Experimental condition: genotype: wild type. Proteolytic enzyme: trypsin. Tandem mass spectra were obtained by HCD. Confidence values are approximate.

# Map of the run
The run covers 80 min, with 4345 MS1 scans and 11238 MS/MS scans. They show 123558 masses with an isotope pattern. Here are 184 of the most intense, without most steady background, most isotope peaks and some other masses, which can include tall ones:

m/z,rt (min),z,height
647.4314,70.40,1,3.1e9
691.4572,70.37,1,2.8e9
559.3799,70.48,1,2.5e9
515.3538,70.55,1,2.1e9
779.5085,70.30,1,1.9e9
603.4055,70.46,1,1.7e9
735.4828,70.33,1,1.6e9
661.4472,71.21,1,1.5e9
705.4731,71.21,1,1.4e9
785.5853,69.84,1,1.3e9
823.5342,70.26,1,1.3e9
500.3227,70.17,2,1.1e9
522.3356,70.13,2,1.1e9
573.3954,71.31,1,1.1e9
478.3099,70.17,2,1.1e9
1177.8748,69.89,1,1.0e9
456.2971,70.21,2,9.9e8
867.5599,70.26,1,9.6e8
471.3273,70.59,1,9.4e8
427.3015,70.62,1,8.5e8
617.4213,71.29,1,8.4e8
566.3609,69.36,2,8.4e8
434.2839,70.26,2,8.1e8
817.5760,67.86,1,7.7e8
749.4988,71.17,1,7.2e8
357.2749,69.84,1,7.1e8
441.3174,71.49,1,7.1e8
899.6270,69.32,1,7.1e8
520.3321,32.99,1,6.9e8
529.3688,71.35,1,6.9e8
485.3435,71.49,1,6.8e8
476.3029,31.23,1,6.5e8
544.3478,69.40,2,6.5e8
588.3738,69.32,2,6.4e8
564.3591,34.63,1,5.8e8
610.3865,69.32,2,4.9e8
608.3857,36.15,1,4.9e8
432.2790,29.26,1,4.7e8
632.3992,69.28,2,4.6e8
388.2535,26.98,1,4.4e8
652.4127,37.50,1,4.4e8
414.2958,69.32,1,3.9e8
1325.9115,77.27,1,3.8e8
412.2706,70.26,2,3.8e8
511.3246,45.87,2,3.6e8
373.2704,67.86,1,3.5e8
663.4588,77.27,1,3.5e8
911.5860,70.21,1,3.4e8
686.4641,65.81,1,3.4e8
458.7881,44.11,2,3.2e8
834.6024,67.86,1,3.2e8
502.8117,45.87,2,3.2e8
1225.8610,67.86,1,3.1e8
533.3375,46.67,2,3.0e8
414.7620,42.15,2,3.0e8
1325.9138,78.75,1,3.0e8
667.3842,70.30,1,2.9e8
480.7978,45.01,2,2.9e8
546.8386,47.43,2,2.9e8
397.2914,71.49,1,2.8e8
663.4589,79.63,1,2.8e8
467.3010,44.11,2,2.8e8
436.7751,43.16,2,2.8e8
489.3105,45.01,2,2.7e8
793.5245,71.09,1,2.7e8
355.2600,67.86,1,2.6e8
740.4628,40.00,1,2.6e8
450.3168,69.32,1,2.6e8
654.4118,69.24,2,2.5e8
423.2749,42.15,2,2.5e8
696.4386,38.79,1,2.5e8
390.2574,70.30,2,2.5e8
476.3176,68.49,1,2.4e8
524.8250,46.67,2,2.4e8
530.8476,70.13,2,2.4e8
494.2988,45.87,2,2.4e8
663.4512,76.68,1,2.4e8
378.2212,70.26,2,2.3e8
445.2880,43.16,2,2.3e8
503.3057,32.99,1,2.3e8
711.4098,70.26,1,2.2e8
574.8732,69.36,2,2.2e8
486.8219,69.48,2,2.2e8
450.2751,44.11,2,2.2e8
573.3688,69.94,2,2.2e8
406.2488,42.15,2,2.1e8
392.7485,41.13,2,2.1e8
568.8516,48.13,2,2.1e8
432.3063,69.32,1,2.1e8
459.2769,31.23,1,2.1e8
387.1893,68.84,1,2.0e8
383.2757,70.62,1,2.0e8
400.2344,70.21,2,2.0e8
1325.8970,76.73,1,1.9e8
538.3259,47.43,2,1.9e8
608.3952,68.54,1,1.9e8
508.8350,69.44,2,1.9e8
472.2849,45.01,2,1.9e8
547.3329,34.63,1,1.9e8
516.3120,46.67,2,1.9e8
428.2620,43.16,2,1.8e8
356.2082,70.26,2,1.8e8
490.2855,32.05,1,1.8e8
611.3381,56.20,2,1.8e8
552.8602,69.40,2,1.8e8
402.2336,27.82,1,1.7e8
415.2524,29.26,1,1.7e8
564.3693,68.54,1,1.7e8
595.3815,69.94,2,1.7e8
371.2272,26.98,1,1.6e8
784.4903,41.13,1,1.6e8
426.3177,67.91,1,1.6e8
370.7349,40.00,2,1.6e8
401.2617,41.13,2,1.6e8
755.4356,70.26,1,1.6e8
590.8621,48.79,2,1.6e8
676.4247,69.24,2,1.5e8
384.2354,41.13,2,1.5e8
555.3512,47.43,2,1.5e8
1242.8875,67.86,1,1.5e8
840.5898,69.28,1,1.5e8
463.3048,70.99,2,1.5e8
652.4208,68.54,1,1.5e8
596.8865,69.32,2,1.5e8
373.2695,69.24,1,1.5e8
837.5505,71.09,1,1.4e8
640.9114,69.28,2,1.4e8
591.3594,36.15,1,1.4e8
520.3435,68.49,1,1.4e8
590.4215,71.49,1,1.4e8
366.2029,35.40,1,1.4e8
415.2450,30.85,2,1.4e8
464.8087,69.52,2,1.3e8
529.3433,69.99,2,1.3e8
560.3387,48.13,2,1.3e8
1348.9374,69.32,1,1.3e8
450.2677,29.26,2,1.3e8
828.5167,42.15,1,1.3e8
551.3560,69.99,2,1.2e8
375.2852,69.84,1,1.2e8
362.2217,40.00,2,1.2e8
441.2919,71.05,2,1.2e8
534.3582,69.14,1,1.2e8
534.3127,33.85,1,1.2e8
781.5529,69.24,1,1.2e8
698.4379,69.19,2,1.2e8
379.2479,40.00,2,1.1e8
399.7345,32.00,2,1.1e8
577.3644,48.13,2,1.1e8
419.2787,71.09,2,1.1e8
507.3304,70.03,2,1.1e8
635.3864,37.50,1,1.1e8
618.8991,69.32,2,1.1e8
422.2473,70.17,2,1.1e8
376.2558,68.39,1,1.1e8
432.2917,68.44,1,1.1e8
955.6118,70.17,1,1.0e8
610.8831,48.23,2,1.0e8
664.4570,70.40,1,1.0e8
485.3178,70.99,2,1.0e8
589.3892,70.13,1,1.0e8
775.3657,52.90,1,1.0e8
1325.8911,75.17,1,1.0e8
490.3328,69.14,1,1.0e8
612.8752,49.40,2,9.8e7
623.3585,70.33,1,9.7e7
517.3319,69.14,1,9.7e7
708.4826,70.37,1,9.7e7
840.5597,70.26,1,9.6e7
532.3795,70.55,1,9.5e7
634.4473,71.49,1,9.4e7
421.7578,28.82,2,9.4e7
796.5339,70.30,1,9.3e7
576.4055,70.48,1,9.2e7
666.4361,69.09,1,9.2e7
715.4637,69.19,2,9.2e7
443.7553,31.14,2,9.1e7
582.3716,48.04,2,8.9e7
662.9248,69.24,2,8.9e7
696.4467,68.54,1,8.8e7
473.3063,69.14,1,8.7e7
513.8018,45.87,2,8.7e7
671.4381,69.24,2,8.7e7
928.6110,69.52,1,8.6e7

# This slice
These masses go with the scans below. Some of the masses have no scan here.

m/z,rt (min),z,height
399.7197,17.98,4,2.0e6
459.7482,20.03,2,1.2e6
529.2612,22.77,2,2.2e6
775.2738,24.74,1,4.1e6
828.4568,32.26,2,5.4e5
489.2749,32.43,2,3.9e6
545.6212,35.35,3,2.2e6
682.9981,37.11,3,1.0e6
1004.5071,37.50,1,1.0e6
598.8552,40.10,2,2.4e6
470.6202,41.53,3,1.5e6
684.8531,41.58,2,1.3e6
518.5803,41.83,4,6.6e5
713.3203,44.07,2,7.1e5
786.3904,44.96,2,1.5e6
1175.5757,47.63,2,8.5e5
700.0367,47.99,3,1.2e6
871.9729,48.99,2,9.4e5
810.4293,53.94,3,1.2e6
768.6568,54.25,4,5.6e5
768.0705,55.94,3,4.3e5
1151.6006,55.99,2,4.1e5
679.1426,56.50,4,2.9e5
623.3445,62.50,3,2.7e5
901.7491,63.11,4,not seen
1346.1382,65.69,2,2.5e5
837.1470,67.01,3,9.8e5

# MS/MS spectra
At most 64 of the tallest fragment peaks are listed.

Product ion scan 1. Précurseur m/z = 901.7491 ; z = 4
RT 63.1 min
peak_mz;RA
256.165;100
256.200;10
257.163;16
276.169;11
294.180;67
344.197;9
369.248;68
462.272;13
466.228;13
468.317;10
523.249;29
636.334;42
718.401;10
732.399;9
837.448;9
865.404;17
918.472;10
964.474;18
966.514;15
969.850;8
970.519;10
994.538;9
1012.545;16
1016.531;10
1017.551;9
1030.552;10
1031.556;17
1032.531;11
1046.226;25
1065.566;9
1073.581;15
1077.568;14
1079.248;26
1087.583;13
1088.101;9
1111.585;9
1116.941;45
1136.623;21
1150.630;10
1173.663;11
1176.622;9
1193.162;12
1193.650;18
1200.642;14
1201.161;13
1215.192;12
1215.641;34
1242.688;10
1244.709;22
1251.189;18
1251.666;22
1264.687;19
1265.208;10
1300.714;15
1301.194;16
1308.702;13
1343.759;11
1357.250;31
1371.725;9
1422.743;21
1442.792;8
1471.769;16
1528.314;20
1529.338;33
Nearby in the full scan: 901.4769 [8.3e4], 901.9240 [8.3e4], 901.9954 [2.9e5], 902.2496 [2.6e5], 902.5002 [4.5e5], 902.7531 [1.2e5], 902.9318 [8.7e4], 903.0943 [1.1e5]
Peptide call: (+57.02)-VVLVTGAGGGLGRAYALAFAERGALVIVNDLGGDFK
How sure: 40%
Close rivals: none in contention
Peak annotations: 294.180 = y2, 466.228 = y4, 523.249 = y5, 636.334 = y6, 865.404 = y8, 964.474 = y9, 1077.568 = y10, 1176.622 = y11, 969.850 = y29+++, 1012.545 = y31+++, 1046.226 = y32+++, 1079.248 = y33+++, 1116.941 = y34+++, 256.165 = b2, 369.248 = b3, 468.317 = b4, 276.169 = y2-H2O

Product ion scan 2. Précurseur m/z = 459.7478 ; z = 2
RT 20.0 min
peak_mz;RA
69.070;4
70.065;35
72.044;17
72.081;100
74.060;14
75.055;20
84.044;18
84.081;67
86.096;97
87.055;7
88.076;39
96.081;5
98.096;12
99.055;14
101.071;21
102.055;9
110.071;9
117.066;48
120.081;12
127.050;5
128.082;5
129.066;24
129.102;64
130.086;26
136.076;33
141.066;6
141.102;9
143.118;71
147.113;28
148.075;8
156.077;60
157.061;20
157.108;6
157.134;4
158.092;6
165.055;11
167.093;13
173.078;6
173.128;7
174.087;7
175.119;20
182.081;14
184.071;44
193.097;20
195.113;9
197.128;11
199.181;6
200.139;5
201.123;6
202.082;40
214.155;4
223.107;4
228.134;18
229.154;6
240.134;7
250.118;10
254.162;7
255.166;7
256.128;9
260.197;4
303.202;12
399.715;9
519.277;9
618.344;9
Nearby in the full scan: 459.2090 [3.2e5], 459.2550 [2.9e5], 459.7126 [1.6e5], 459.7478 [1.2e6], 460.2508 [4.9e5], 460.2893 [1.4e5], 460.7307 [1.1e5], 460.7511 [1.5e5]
Peptide call: (+57.02)-SGVVTDGVK
How sure: 75%
Close rivals: none in contention
Peak annotations: 147.113 = y1, 303.202 = y3, 519.277 = y5, 618.344 = y6, 202.082 = b2, 129.102 = y1-H2O, 130.086 = y1-NH3, 229.154 = y2-NH3, 184.071 = b2-H2O, 117.066 = a1, 174.087 = a2, 72.081 = V immonium, 74.060 = T immonium, 84.081 = K-NH3 immonium

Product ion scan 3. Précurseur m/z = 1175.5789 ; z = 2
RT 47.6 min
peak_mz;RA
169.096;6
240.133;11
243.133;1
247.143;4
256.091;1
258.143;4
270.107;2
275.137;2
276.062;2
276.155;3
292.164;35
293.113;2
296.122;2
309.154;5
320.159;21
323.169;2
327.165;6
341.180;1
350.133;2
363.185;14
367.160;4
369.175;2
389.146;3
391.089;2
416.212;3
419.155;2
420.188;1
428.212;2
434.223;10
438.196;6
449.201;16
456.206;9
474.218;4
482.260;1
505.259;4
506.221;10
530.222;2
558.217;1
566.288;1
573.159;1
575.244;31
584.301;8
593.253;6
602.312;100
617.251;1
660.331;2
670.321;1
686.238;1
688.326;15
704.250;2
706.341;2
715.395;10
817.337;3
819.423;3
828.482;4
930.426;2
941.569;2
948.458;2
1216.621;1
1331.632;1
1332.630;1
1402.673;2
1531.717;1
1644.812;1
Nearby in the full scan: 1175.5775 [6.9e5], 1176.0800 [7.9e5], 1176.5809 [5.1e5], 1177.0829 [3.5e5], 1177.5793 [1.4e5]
Peptide call: (+57.02)-VYEGSILEADC(+57.02)DILIPAASEK
How sure: 75%
Close rivals: none in contention
Peak annotations: 276.155 = y2, 363.185 = y3, 434.223 = y4, 505.259 = y5, 602.312 = y6, 715.395 = y7, 828.482 = y8, 941.569 = y9, 1216.621 = y11, 1331.632 = y12, 1402.673 = y13, 1531.717 = y14, 1644.812 = y15, 320.159 = b2, 449.201 = b3, 506.221 = b4, 593.253 = b5, 706.341 = b6, 819.423 = b7, 948.458 = b8, 258.143 = y2-H2O, 416.212 = y4-H2O, 584.301 = y6-H2O, 575.244 = b5-H2O, 688.326 = b6-H2O, 292.164 = a2, 169.096 = int PA, 240.133 = int PAA, 243.133 = int LE, 276.062 = int DC(+57.02), 293.113 = int YE, 327.165 = int PAAS, 350.133 = int YEG, 389.146 = int C(+57.02)DI, 391.089 = int DC(+57.02)D, 456.206 = int PAASE, 1332.630 = y12 13C

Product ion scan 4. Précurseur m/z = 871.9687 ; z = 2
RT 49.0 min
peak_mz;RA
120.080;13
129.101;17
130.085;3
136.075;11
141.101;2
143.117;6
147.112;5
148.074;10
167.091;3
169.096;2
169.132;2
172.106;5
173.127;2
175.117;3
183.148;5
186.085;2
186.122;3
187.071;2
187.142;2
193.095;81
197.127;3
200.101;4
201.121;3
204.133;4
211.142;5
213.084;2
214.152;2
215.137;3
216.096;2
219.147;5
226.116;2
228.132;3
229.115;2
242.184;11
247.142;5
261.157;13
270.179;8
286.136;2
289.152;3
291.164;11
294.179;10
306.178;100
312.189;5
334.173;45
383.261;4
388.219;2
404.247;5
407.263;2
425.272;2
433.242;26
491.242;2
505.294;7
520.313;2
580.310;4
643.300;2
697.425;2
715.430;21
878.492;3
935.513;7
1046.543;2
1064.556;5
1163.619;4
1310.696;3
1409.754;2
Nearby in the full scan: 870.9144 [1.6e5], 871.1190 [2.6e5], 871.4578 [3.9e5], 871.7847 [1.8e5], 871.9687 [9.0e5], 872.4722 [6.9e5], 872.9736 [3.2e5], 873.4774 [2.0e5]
Peptide call: (+57.02)-YIVFVEGYPLTISGK
How sure: 75%
Close rivals: none in contention
Peak annotations: 147.112 = y1, 204.133 = y2, 291.164 = y3, 404.247 = y4, 505.294 = y5, 715.430 = y7, 878.492 = y8, 935.513 = y9, 1064.556 = y10, 1163.619 = y11, 1310.696 = y12, 1409.754 = y13, 334.173 = b2, 433.242 = b3, 580.310 = b4, 129.101 = y1-H2O, 130.085 = y1-NH3, 186.122 = y2-H2O, 697.425 = y7-H2O, 1046.543 = y10-H2O, 193.095 = a1, 306.178 = a2, 173.127 = int IS-CO, 183.148 = int PL-CO, 187.071 = int EG, 187.142 = int LT-CO, 197.127 = int LT-H2O, 201.121 = int IS, 211.142 = int PL, 215.137 = int LT, 219.147 = int VF-CO, 229.115 = int VE, 247.142 = int VF, 286.136 = int VEG, 294.179 = int PLT-H2O, 312.189 = int PLT, 425.272 = int PLTI, 120.080 = F immonium, 136.075 = Y immonium

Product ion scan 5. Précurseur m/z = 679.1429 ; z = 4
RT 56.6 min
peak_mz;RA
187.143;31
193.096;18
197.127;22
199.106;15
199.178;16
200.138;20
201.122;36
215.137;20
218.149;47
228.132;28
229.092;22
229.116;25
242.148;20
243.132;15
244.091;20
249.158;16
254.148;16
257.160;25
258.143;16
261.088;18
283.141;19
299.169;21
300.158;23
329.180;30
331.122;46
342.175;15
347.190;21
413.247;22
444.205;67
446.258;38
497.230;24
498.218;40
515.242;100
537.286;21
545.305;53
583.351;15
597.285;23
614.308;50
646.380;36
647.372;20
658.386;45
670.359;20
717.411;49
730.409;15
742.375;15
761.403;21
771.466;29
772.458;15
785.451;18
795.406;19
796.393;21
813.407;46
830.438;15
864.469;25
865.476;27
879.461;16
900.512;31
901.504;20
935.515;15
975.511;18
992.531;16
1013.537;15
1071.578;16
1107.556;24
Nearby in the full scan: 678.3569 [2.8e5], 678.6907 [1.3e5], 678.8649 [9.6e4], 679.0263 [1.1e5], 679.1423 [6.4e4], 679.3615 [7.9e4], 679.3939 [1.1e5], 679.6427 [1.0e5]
Peptide call: (+57.02)-GGKIGLFGGAGVGKTVLIMELINNVAK
How sure: 40%
Close rivals: none in contention
Peak annotations: 218.149 = y2, 545.305 = y5, 658.386 = y6, 771.466 = y7, 900.512 = y8, 300.158 = b3, 413.247 = b4, 583.351 = b6, 730.409 = b7, 1071.578 = b12, 785.451 = b17++, 200.138 = y2-H2O, 201.122 = y2-NH3, 1013.537 = y9-H2O, 283.141 = b3-NH3, 670.359 = b15-H2O++, 228.132 = int AGV, 342.175 = int INN

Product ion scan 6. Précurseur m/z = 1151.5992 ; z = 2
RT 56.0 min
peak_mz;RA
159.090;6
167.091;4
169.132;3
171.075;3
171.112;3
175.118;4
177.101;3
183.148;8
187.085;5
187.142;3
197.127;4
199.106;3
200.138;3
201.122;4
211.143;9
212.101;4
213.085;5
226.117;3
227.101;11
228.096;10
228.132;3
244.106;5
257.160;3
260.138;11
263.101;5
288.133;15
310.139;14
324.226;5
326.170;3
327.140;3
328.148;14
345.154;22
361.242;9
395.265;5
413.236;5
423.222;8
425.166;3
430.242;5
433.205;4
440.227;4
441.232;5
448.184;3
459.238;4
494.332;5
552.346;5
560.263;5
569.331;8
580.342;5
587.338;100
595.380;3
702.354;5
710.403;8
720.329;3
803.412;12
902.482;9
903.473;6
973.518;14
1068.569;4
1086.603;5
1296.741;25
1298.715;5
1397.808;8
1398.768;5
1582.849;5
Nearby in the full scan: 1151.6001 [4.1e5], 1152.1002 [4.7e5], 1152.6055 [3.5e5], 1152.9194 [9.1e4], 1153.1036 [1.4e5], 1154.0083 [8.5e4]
Peptide call: TWGLFDGQTPLLAVTDPETIK
How sure: 99%
Close rivals: none in contention
Peak annotations: 361.242 = y3, 587.338 = y5, 702.354 = y6, 803.412 = y7, 902.482 = y8, 973.518 = y9, 1086.603 = y10, 1296.741 = y12, 1582.849 = y15, 288.133 = b2, 345.154 = b3, 720.329 = b6, 569.331 = y5-H2O, 327.140 = b3-H2O, 440.227 = b4-H2O, 260.138 = a2, 171.112 = int GL, 183.148 = int PL-CO, 199.106 = int TP, 201.122 = int VT, 211.143 = int PL, 213.085 = int DP, 227.101 = int PE, 244.106 = int WG, 263.101 = int FD, 310.139 = int PET-H2O, 324.226 = int PLL, 328.148 = int PET, 395.265 = int PLLA, 433.205 = int GLFD, 441.232 = int PETI, 448.184 = int FDGQ, 494.332 = int PLLAV, 595.380 = int PLLAVT, 159.090 = W immonium

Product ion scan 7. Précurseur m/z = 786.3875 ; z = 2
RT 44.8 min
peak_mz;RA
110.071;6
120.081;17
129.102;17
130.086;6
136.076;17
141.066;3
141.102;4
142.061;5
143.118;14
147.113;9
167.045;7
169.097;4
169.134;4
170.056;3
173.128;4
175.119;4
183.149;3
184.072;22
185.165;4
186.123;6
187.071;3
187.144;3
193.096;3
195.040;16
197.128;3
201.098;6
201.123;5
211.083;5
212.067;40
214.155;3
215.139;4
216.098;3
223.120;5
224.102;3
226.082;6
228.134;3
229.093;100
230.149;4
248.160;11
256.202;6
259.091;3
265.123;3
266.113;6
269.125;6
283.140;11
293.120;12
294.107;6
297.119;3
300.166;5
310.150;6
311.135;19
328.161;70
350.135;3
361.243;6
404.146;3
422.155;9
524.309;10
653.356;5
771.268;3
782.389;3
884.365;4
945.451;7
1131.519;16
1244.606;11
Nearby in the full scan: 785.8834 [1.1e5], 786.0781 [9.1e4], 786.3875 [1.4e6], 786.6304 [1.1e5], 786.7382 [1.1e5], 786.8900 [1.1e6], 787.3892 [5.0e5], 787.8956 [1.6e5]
Peptide call: NNVLGEYEEYITK
How sure: 99%
Close rivals: none in contention
Peak annotations: 147.113 = y1, 248.160 = y2, 361.243 = y3, 524.309 = y4, 653.356 = y5, 782.389 = y6, 945.451 = y7, 1131.519 = y9, 1244.606 = y10, 229.093 = b2, 328.161 = b3, 129.102 = y1-H2O, 130.086 = y1-NH3, 230.149 = y2-H2O, 211.083 = b2-H2O, 212.067 = b2-NH3, 310.150 = b3-H2O, 311.135 = b3-NH3, 201.098 = a2, 300.166 = a3, 187.071 = int GE, 187.144 = int IT-CO, 197.128 = int IT-H2O, 215.139 = int IT, 259.091 = int EE, 350.135 = int GEY, 404.146 = int EYE-H2O, 422.155 = int EYE, 136.076 = Y immonium

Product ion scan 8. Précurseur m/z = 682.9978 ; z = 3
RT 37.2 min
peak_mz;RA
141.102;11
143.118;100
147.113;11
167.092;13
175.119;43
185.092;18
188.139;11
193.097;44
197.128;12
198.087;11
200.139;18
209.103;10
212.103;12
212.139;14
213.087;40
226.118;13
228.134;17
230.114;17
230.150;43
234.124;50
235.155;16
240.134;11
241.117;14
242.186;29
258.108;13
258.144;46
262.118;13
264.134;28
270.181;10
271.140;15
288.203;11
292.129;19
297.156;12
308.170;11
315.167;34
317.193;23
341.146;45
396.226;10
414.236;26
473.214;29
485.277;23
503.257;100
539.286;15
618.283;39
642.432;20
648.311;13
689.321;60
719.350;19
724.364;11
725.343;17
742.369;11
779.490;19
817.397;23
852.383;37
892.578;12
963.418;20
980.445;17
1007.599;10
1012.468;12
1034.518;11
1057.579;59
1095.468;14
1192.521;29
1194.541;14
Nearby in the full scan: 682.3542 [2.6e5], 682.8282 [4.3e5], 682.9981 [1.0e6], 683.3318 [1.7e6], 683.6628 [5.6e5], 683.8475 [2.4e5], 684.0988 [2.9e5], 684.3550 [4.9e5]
Peptide call: (+57.02)-SLGVAAEGLPDQYADGEAAR
How sure: 60%
Close rivals: none in contention
Peak annotations: 175.119 = y1, 317.193 = y3, 503.257 = y5, 618.283 = y6, 689.321 = y7, 852.383 = y8, 980.445 = y9, 1095.468 = y10, 1192.521 = y11, 258.144 = b2, 315.167 = b3, 414.236 = b4, 742.369 = b8, 963.418 = y9-NH3, 240.134 = b2-H2O, 297.156 = b3-H2O, 396.226 = b4-H2O, 724.364 = b8-H2O, 230.150 = a2, 228.134 = int GVA, 258.108 = int AEG, 270.181 = int LGV, 341.146 = int PDQ

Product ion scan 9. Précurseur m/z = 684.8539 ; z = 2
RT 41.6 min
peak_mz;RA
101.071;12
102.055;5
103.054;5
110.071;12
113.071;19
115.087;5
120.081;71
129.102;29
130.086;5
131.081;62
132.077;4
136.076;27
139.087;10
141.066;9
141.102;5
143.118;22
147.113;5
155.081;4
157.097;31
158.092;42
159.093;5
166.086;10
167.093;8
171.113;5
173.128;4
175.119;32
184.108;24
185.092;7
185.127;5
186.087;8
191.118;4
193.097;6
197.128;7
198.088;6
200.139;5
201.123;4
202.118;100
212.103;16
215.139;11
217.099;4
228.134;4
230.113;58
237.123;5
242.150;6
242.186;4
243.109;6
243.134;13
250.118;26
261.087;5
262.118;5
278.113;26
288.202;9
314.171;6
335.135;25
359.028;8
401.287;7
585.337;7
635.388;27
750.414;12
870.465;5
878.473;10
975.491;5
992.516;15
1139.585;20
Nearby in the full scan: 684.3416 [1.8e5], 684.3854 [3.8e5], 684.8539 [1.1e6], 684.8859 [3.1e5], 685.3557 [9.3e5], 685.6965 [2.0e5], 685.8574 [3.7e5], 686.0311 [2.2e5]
Peptide call: (+57.02)-TAFNQDSFLLR
How sure: 65%
Close rivals: none in contention
Peak annotations: 175.119 = y1, 288.202 = y2, 401.287 = y3, 635.388 = y5, 750.414 = y6, 878.473 = y7, 992.516 = y8, 1139.585 = y9, 230.113 = b2, 158.092 = y1-NH3, 975.491 = y8-NH3, 212.103 = b2-H2O, 131.081 = a1, 202.118 = a2, 243.109 = int NQ, 262.118 = int FN, 101.071 = Q immonium, 120.081 = F immonium

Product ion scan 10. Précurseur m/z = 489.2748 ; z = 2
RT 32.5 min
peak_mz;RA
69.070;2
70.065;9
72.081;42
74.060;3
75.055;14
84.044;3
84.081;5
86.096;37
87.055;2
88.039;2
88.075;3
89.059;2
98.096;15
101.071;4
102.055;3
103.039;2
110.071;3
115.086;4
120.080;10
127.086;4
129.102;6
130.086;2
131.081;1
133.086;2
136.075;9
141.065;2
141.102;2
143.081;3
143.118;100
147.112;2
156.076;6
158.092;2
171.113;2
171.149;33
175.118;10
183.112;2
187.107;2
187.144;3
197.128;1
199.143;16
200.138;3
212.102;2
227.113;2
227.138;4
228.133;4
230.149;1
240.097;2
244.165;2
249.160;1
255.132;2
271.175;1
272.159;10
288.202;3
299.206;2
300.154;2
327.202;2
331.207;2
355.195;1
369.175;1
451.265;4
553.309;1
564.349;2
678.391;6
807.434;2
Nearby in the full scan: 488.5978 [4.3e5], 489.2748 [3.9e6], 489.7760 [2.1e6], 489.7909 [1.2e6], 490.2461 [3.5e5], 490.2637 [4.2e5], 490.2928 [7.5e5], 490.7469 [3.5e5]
Peptide call: (+57.02)-IENIYLR
How sure: 75%
Close rivals: none in contention
Peak annotations: 175.118 = y1, 288.202 = y2, 451.265 = y3, 564.349 = y4, 678.391 = y5, 807.434 = y6, 171.113 = b1, 300.154 = b2, 158.092 = y1-NH3, 271.175 = y2-NH3, 143.118 = a1, 272.159 = a2, 200.138 = int NI-CO, 228.133 = int NI, 84.044 = E-H2O immonium, 86.096 = L/I immonium, 87.055 = N immonium, 102.055 = E immonium, 136.075 = Y immonium

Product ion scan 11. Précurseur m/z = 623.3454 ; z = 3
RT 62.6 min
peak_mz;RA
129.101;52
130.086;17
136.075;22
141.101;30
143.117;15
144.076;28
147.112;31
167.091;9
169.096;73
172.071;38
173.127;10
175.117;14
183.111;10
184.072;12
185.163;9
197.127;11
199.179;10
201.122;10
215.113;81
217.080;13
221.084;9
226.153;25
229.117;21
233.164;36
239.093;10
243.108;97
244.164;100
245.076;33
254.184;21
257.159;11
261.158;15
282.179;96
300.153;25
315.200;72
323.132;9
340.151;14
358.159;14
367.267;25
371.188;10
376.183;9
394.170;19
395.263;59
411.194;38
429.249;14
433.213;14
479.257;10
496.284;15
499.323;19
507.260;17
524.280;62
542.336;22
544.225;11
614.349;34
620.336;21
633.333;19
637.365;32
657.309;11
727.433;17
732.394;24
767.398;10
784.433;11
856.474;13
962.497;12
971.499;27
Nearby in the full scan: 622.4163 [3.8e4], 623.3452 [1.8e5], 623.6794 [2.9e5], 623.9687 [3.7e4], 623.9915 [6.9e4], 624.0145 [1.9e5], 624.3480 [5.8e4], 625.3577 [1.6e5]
Peptide call: (+57.02)-NAPAIIFIDELDAIAPK
How sure: 85%
Close rivals: none in contention
Peak annotations: 147.112 = y1, 244.164 = y2, 315.200 = y3, 499.323 = y5, 614.349 = y6, 727.433 = y7, 856.474 = y8, 971.499 = y9, 172.071 = b1, 243.108 = b2, 411.194 = b4, 524.280 = b5, 637.365 = b6, 784.433 = b7, 129.101 = y1-H2O, 130.086 = y1-NH3, 226.153 = y2-H2O, 323.132 = b3-NH3, 394.170 = b4-NH3, 507.260 = b5-NH3, 620.336 = b6-NH3, 767.398 = b7-NH3, 144.076 = a1, 215.113 = a2, 496.284 = a5, 141.101 = int AP-CO, 169.096 = int AP, 201.122 = int ID-CO, 217.080 = int DE-CO, 229.117 = int ID, 233.164 = int IF-CO, 245.076 = int DE, 261.158 = int IF, 282.179 = int PAI, 300.153 = int LDA, 340.151 = int IDE-H2O, 358.159 = int IDE, 371.188 = int DAIA, 376.183 = int FID, 395.263 = int PAII

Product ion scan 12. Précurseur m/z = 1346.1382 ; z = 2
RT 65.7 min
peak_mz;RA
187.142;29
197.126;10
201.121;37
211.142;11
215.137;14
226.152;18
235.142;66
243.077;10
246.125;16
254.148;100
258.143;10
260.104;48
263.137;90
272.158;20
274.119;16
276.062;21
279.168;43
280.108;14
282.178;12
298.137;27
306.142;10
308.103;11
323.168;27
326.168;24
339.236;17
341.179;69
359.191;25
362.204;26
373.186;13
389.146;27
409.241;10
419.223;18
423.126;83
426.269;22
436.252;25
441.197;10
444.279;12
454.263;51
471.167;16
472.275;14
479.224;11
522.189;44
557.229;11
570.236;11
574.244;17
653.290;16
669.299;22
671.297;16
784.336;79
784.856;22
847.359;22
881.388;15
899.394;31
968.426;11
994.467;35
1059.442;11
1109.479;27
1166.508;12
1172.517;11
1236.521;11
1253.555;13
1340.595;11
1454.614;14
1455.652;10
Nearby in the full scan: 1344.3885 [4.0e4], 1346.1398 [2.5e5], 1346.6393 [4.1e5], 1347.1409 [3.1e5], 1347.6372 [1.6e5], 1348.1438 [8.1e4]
Peptide call: YVVC(+57.02)FDPLDGSSNIDC(+57.02)LVSIGTIF
How sure: 99%
Close rivals: none in contention
Peak annotations: 279.168 = y2, 263.137 = b2, 362.204 = b3, 669.299 = b5, 784.336 = b6, 881.388 = b7, 994.467 = b8, 1109.479 = b9, 1166.508 = b10, 1253.555 = b11, 1340.595 = b12, 1454.614 = b13, 419.223 = y4-H2O, 235.142 = a2, 254.148 = int IGT-H2O, 258.143 = int SIG, 272.158 = int IGT, 326.168 = int DPL, 359.191 = int SIGT, 373.186 = int C(+57.02)LV, 389.146 = int IDC(+57.02), 441.197 = int DPLD

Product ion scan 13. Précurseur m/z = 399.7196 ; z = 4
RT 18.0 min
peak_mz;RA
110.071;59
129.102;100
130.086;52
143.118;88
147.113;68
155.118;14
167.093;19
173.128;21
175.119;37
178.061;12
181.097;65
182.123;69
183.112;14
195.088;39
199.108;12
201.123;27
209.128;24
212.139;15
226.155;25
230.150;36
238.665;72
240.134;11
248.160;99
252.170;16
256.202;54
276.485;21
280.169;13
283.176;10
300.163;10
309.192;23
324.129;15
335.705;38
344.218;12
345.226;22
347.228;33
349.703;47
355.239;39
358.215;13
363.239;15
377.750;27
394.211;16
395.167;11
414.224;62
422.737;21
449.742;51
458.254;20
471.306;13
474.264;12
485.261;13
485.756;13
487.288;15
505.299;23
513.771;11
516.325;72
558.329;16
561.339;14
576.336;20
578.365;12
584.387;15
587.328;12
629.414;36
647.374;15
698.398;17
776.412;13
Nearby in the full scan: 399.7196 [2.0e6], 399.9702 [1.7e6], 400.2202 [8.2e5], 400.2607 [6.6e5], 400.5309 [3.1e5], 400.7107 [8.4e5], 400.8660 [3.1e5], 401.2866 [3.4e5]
Peptide call: (+57.02)-KPMVLGHEAAGTVTK
How sure: 65%
Close rivals: none in contention
Peak annotations: 147.113 = y1, 248.160 = y2, 347.228 = y3, 505.299 = y5, 576.336 = y6, 647.374 = y7, 776.412 = y8, 485.756 = y10++, 283.176 = b2, 414.224 = b3, 129.102 = y1-H2O, 130.086 = y1-NH3, 230.150 = y2-H2O, 487.288 = y5-H2O, 558.329 = y6-H2O, 324.129 = int GHE, 395.167 = int GHEA, 110.071 = H immonium

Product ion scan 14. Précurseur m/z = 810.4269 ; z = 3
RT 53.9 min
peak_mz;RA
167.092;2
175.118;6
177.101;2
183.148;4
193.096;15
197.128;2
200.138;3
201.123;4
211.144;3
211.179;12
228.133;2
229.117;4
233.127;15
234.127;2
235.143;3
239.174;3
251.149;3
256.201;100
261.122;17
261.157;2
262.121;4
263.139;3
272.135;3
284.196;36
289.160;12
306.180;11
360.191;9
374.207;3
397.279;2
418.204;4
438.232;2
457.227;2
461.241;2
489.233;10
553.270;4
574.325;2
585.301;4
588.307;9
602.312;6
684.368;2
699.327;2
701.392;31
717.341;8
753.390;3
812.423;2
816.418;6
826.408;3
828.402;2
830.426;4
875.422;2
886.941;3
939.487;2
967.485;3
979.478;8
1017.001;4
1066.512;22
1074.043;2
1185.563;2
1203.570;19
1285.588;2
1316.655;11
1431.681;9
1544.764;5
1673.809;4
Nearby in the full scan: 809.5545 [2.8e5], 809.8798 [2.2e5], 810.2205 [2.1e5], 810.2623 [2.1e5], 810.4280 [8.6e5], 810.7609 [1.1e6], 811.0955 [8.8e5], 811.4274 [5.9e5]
Peptide call: (+57.02)-LILPYVELDLHSYDLGIENR
How sure: 70%
Close rivals: none in contention
Peak annotations: 175.118 = y1, 289.160 = y2, 418.204 = y3, 588.307 = y5, 701.392 = y6, 816.418 = y7, 979.478 = y8, 1066.512 = y9, 1203.570 = y10, 1316.655 = y11, 1431.681 = y12, 1544.764 = y13, 1673.809 = y14, 886.941 = y15++, 1017.001 = y17++, 284.196 = b2, 397.279 = b3, 272.135 = y2-NH3, 684.368 = y6-NH3, 1185.563 = y10-H2O, 828.402 = y14-H2O++, 256.201 = a2, 183.148 = int LP-CO, 201.123 = int VE-CO, 211.144 = int LP, 229.117 = int VE, 233.127 = int PY-CO, 235.143 = int YV-CO, 251.149 = int LH, 261.122 = int PY, 263.139 = int YV, 360.191 = int PYV, 374.207 = int LPY, 457.227 = int VELD, 489.233 = int PYVE, 602.312 = int PYVEL, 717.341 = int PYVELD

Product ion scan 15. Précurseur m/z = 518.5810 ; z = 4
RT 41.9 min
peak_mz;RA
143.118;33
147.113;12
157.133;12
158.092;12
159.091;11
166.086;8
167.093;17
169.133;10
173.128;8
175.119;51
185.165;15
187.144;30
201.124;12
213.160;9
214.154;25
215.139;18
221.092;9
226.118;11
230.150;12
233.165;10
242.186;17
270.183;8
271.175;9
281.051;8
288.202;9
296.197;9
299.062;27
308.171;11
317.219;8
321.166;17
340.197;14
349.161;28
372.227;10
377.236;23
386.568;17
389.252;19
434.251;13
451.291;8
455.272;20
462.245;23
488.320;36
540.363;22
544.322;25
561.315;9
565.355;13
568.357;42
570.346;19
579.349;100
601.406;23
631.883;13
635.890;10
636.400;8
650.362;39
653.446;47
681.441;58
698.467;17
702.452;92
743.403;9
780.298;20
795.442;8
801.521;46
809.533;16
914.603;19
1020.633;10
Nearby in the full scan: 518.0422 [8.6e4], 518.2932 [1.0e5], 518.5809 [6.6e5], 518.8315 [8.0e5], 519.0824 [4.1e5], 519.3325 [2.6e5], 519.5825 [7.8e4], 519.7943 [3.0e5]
Peptide call: (+57.02)-RLAGLLKPGGHLVTLVTLR
How sure: 65%
Close rivals: none in contention
Peak annotations: 175.119 = y1, 288.202 = y2, 389.252 = y3, 488.320 = y4, 601.406 = y5, 702.452 = y6, 801.521 = y7, 914.603 = y8, 631.883 = y12++, 455.272 = b4, 568.357 = b5, 681.441 = b6, 809.533 = b7, 1020.633 = b10, 579.349 = b11++, 386.568 = b11+++, 635.890 = b12++, 158.092 = y1-NH3, 271.175 = y2-NH3, 372.227 = y3-NH3, 570.346 = b11-H2O++, 540.363 = a5, 653.446 = a6, 173.128 = int VT-CO, 185.165 = int LV-CO, 187.144 = int TL-CO, 201.124 = int VT, 213.160 = int LV, 215.139 = int TL, 242.186 = int LK, 308.171 = int GHL, 340.197 = int KPGG, 349.161 = int PGGH, 462.245 = int PGGHL, 561.315 = int PGGHLV

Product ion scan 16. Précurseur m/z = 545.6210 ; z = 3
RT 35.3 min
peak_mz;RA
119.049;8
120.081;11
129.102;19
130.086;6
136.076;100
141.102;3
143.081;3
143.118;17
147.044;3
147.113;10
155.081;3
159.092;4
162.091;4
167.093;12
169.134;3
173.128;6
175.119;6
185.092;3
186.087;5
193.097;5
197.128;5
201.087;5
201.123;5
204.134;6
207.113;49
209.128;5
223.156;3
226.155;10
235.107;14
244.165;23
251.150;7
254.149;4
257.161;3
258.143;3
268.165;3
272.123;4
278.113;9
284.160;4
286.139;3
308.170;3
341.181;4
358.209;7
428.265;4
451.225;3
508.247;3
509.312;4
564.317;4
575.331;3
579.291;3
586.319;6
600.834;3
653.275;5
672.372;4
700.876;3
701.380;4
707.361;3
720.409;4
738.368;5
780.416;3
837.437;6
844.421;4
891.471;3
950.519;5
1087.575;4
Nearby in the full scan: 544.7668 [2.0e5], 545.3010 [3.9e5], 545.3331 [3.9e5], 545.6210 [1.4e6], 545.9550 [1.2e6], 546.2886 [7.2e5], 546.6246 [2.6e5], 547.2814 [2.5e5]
Peptide call: unknown

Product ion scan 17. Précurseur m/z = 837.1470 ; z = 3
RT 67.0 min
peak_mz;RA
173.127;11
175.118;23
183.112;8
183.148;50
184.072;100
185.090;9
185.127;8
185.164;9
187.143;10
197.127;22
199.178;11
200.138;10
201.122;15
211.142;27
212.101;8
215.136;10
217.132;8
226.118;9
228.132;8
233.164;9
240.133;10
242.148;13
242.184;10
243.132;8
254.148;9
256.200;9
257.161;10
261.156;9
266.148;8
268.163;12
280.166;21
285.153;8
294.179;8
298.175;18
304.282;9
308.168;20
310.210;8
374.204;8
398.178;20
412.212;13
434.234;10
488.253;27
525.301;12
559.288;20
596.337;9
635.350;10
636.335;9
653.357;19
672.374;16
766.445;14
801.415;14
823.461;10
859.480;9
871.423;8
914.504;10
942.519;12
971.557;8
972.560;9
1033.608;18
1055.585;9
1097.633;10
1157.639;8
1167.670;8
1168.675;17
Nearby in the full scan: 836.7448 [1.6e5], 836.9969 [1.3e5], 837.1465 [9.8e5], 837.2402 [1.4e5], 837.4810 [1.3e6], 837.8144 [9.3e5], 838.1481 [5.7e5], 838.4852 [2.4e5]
Peptide call: (+57.02)-TPVGIAGLISPWNLPLYLLTWK
How sure: 35%
Close rivals: none in contention
Peak annotations: 434.234 = y3, 823.461 = y6, 1033.608 = y8, 412.212 = b4, 525.301 = b5, 596.337 = b6, 653.357 = b7, 766.445 = b8, 1167.670 = y21-NH3++, 635.350 = b7-H2O, 228.132 = a2

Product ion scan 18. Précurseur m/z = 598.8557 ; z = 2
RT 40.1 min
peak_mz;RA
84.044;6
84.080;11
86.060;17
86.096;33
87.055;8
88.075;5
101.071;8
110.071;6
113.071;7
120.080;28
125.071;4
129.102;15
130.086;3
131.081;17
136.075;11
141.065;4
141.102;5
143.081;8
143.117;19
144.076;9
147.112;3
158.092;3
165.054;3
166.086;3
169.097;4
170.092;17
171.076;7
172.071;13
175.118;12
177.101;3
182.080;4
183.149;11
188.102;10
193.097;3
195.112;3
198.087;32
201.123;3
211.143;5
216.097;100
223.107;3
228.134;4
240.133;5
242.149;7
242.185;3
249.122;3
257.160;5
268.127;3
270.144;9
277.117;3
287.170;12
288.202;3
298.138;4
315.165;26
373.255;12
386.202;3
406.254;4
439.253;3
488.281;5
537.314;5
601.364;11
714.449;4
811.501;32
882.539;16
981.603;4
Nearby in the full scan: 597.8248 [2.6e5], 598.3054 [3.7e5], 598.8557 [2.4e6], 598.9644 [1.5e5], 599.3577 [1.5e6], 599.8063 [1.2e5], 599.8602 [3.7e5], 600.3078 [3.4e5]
Peptide call: (+57.02)-TGVAPIIDVVR
How sure: 70%
Close rivals: none in contention
Peak annotations: 175.118 = y1, 373.255 = y3, 488.281 = y4, 601.364 = y5, 714.449 = y6, 811.501 = y7, 406.254 = y7++, 882.539 = y8, 981.603 = y9, 216.097 = b2, 315.165 = b3, 386.202 = b4, 158.092 = y1-NH3, 257.160 = y2-NH3, 198.087 = b2-H2O, 131.081 = a1, 188.102 = a2, 287.170 = a3, 141.102 = int AP-CO, 169.097 = int AP, 183.149 = int PI-CO, 211.143 = int PI, 228.134 = int GVA, 439.253 = int PIID, 86.096 = L/I immonium

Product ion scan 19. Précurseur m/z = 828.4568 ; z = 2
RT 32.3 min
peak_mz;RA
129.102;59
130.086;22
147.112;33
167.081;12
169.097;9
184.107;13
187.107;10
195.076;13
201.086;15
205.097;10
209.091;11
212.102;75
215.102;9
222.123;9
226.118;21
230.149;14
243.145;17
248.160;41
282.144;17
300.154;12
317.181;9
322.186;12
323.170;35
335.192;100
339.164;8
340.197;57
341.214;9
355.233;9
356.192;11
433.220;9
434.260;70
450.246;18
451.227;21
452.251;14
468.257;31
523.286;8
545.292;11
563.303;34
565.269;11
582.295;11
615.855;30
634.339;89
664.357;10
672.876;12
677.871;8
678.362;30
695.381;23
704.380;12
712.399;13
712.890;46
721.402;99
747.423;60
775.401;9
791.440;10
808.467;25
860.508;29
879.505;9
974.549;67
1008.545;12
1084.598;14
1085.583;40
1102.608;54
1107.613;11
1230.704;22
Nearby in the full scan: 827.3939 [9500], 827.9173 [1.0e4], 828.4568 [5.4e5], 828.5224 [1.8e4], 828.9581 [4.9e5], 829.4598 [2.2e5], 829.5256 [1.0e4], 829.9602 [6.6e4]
Peptide call: VDPNKQNLIAEVSTK
How sure: 99%
Close rivals: none in contention
Peak annotations: 147.112 = y1, 248.160 = y2, 335.192 = y3, 434.260 = y4, 563.303 = y5, 634.339 = y6, 747.423 = y7, 860.508 = y8, 974.549 = y9, 1102.608 = y10, 1230.704 = y11, 615.855 = y11++, 672.876 = y12++, 721.402 = y13++, 215.102 = b2, 129.102 = y1-H2O, 130.086 = y1-NH3, 230.149 = y2-H2O, 317.181 = y3-H2O, 545.292 = y5-H2O, 1084.598 = y10-H2O, 1085.583 = y10-NH3, 664.357 = y12-NH3++, 712.399 = y13-H2O++, 712.890 = y13-NH3++, 187.107 = a2, 184.107 = int PN-CO, 201.086 = int AE, 212.102 = int PN, 243.145 = int NK, 282.144 = int AEV-H2O, 300.154 = int AEV, 340.197 = int PNK, 356.192 = int QNL, 468.257 = int PNKQ, 582.295 = int PNKQN, 695.381 = int PNKQNL

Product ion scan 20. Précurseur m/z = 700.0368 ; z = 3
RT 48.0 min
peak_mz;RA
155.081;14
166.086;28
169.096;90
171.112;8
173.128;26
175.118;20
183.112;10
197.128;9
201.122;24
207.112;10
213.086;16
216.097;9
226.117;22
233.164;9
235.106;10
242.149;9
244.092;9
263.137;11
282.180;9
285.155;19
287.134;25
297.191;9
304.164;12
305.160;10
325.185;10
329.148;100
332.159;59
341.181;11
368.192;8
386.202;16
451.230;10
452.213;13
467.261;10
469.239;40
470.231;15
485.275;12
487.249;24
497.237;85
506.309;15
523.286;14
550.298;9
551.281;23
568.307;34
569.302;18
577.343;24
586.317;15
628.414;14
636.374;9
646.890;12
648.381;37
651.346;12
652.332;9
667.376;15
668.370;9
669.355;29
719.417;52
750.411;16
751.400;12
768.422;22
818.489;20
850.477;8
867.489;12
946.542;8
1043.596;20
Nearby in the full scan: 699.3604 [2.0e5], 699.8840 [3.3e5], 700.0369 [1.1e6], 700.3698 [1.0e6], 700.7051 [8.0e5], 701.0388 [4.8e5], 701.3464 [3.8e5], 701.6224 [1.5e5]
Peptide call: ISSAQLDQPDPGAVAAAAIFR
How sure: 99%
Close rivals: none in contention
Peak annotations: 175.118 = y1, 506.309 = y4, 577.343 = y5, 648.381 = y6, 719.417 = y7, 818.489 = y8, 946.542 = y10, 1043.596 = y11, 201.122 = b2, 487.249 = b5, 305.160 = y2-NH3, 183.112 = b2-H2O, 341.181 = b4-H2O, 469.239 = b5-H2O, 173.128 = a2, 226.117 = int PGA, 242.149 = int AVA, 285.155 = int AAAA, 287.134 = int SAQ, 325.185 = int PGAV, 467.261 = int PGAVAA

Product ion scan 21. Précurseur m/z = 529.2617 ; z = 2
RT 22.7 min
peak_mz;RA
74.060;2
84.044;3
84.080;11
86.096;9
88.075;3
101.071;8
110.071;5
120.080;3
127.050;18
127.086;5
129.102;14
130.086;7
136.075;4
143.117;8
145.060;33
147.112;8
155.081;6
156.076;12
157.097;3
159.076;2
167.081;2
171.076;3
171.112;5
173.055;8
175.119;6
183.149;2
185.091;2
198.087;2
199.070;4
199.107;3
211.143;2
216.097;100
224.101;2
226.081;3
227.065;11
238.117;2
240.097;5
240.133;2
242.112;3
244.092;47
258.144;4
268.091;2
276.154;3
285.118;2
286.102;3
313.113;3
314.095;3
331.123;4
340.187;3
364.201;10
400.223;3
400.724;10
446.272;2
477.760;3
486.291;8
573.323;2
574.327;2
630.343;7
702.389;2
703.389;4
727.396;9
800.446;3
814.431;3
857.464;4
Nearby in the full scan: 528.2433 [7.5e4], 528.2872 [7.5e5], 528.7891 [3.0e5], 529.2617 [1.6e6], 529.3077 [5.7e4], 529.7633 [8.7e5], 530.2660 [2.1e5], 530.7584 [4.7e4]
Peptide call: (+57.02)-DASPGSPLEK
How sure: 80%
Close rivals: D(+57.02)ASPGSPLEK (5%)
Peak annotations, taking the likeliest candidate: 147.112 = y1, 276.154 = y2, 486.291 = y4, 573.323 = y5, 630.343 = y6, 727.396 = y7, 364.201 = y7++, 814.431 = y8, 173.055 = b1, 244.092 = b2, 331.123 = b3, 129.102 = y1-H2O, 130.086 = y1-NH3, 258.144 = y2-H2O, 226.081 = b2-H2O, 313.113 = b3-H2O, 145.060 = a1, 216.097 = a2, 127.086 = int PG-CO, 155.081 = int PG, 157.097 = int SP-CO, 159.076 = int AS, 167.081 = int SP-H2O, 183.149 = int PL-CO, 185.091 = int SP, 211.143 = int PL, 224.101 = int SPG-H2O, 242.112 = int SPG, 340.187 = int PLE, 84.044 = E-H2O immonium, 84.080 = K-NH3 immonium, 86.096 = L/I immonium

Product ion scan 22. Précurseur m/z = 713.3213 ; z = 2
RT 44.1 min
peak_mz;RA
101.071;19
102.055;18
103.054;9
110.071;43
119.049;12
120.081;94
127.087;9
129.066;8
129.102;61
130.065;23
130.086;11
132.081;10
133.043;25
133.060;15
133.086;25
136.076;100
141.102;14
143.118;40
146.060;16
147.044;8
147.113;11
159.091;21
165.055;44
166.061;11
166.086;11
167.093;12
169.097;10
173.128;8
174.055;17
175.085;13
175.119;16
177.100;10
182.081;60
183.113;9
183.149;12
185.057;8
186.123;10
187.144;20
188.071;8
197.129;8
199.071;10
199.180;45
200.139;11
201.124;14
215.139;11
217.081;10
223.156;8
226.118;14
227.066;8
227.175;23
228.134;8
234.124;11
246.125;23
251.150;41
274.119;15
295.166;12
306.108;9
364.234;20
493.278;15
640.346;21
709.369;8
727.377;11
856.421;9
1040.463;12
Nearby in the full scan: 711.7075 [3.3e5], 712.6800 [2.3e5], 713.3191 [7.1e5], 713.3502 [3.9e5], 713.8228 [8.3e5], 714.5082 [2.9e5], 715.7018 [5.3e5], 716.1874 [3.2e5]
Peptide call: IHLEFSEDC(+57.02)LY
How sure: 99%
Close rivals: none in contention
Peak annotations: 182.081 = y1, 295.166 = y2, 251.150 = b2, 364.234 = b3, 493.278 = b4, 640.346 = b5, 727.377 = b6, 856.421 = b7, 709.369 = b6-H2O, 223.156 = a2, 102.055 = E immonium, 110.071 = H immonium, 120.081 = F immonium, 133.043 = C(cam) immonium, 136.076 = Y immonium

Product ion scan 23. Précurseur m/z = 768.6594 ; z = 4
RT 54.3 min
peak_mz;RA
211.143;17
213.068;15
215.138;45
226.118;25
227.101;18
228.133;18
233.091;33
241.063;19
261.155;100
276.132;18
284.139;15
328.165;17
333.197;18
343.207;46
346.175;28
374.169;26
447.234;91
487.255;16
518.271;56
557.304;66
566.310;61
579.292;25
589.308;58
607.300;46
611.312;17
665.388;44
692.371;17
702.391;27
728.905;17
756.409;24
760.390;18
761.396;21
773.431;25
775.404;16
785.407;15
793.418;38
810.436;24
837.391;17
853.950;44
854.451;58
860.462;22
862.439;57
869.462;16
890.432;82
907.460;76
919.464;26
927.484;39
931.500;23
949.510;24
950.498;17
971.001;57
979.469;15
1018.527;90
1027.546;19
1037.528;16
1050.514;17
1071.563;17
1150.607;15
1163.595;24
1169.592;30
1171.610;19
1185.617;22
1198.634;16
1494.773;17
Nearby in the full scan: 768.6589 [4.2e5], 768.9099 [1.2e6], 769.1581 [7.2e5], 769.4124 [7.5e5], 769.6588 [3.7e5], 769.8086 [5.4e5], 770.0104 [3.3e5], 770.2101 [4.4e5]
Peptide call: C(+39.99)PLPRPWKLSFSYGRALQASALAAWGGK
How sure: 70%
Close rivals: none in contention
Peak annotations: 261.155 = y3, 447.234 = y4, 518.271 = y5, 589.308 = y6, 702.391 = y7, 773.431 = y8, 860.462 = y9, 931.500 = y10, 728.905 = y15++, 810.436 = y16++, 853.950 = y17++, 927.484 = y18++, 971.001 = y19++, 1027.546 = y20++, 241.063 = b2, 607.300 = b5, 890.432 = b7, 1018.527 = b8, 566.310 = b9++, 1185.617 = b21++, 756.409 = y8-NH3, 557.304 = b9-H2O++, 213.068 = a2, 862.439 = a7, 211.143 = int PL, 284.139 = int PW, 665.388 = int PRPWK, 854.451 = y17++ 13C

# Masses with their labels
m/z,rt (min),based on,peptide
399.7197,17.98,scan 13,(+57.02)-KPMVLGHEAAGTVTK (uncertain)
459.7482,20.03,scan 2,(+57.02)-SGVVTDGVK (uncertain)
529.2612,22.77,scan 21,(+57.02)-DASPGSPLEK (site uncertain)
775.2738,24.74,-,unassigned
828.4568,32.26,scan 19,VDPNKQNLIAEVSTK
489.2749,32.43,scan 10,(+57.02)-IENIYLR (uncertain)
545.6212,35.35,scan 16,unassigned
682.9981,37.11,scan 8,(+57.02)-SLGVAAEGLPDQYADGEAAR (uncertain)
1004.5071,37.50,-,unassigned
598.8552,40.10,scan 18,(+57.02)-TGVAPIIDVVR (uncertain)
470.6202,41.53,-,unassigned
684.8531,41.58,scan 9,(+57.02)-TAFNQDSFLLR (uncertain)
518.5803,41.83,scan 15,(+57.02)-RLAGLLKPGGHLVTLVTLR (uncertain)
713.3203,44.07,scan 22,IHLEFSEDC(+57.02)LY
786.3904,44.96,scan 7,NNVLGEYEEYITK
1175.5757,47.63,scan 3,(+57.02)-VYEGSILEADC(+57.02)DILIPAASEK (uncertain)
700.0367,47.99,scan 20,ISSAQLDQPDPGAVAAAAIFR
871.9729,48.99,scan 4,(+57.02)-YIVFVEGYPLTISGK (uncertain)
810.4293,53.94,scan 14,(+57.02)-LILPYVELDLHSYDLGIENR (uncertain)
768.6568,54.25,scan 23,C(+39.99)PLPRPWKLSFSYGRALQASALAAWGGK (uncertain)
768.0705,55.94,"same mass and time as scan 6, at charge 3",TWGLFDGQTPLLAVTDPETIK
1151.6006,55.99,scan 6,TWGLFDGQTPLLAVTDPETIK
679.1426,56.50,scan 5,(+57.02)-GGKIGLFGGAGVGKTVLIMELINNVAK (only a guess)
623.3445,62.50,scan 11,(+57.02)-NAPAIIFIDELDAIAPK
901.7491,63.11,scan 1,(+57.02)-VVLVTGAGGGLGRAYALAFAERGALVIVNDLGGDFK (only a guess)
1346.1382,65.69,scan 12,YVVC(+57.02)FDPLDGSSNIDC(+57.02)LVSIGTIF
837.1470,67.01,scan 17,(+57.02)-TPVGIAGLISPWNLPLYLLTWK (only a guess)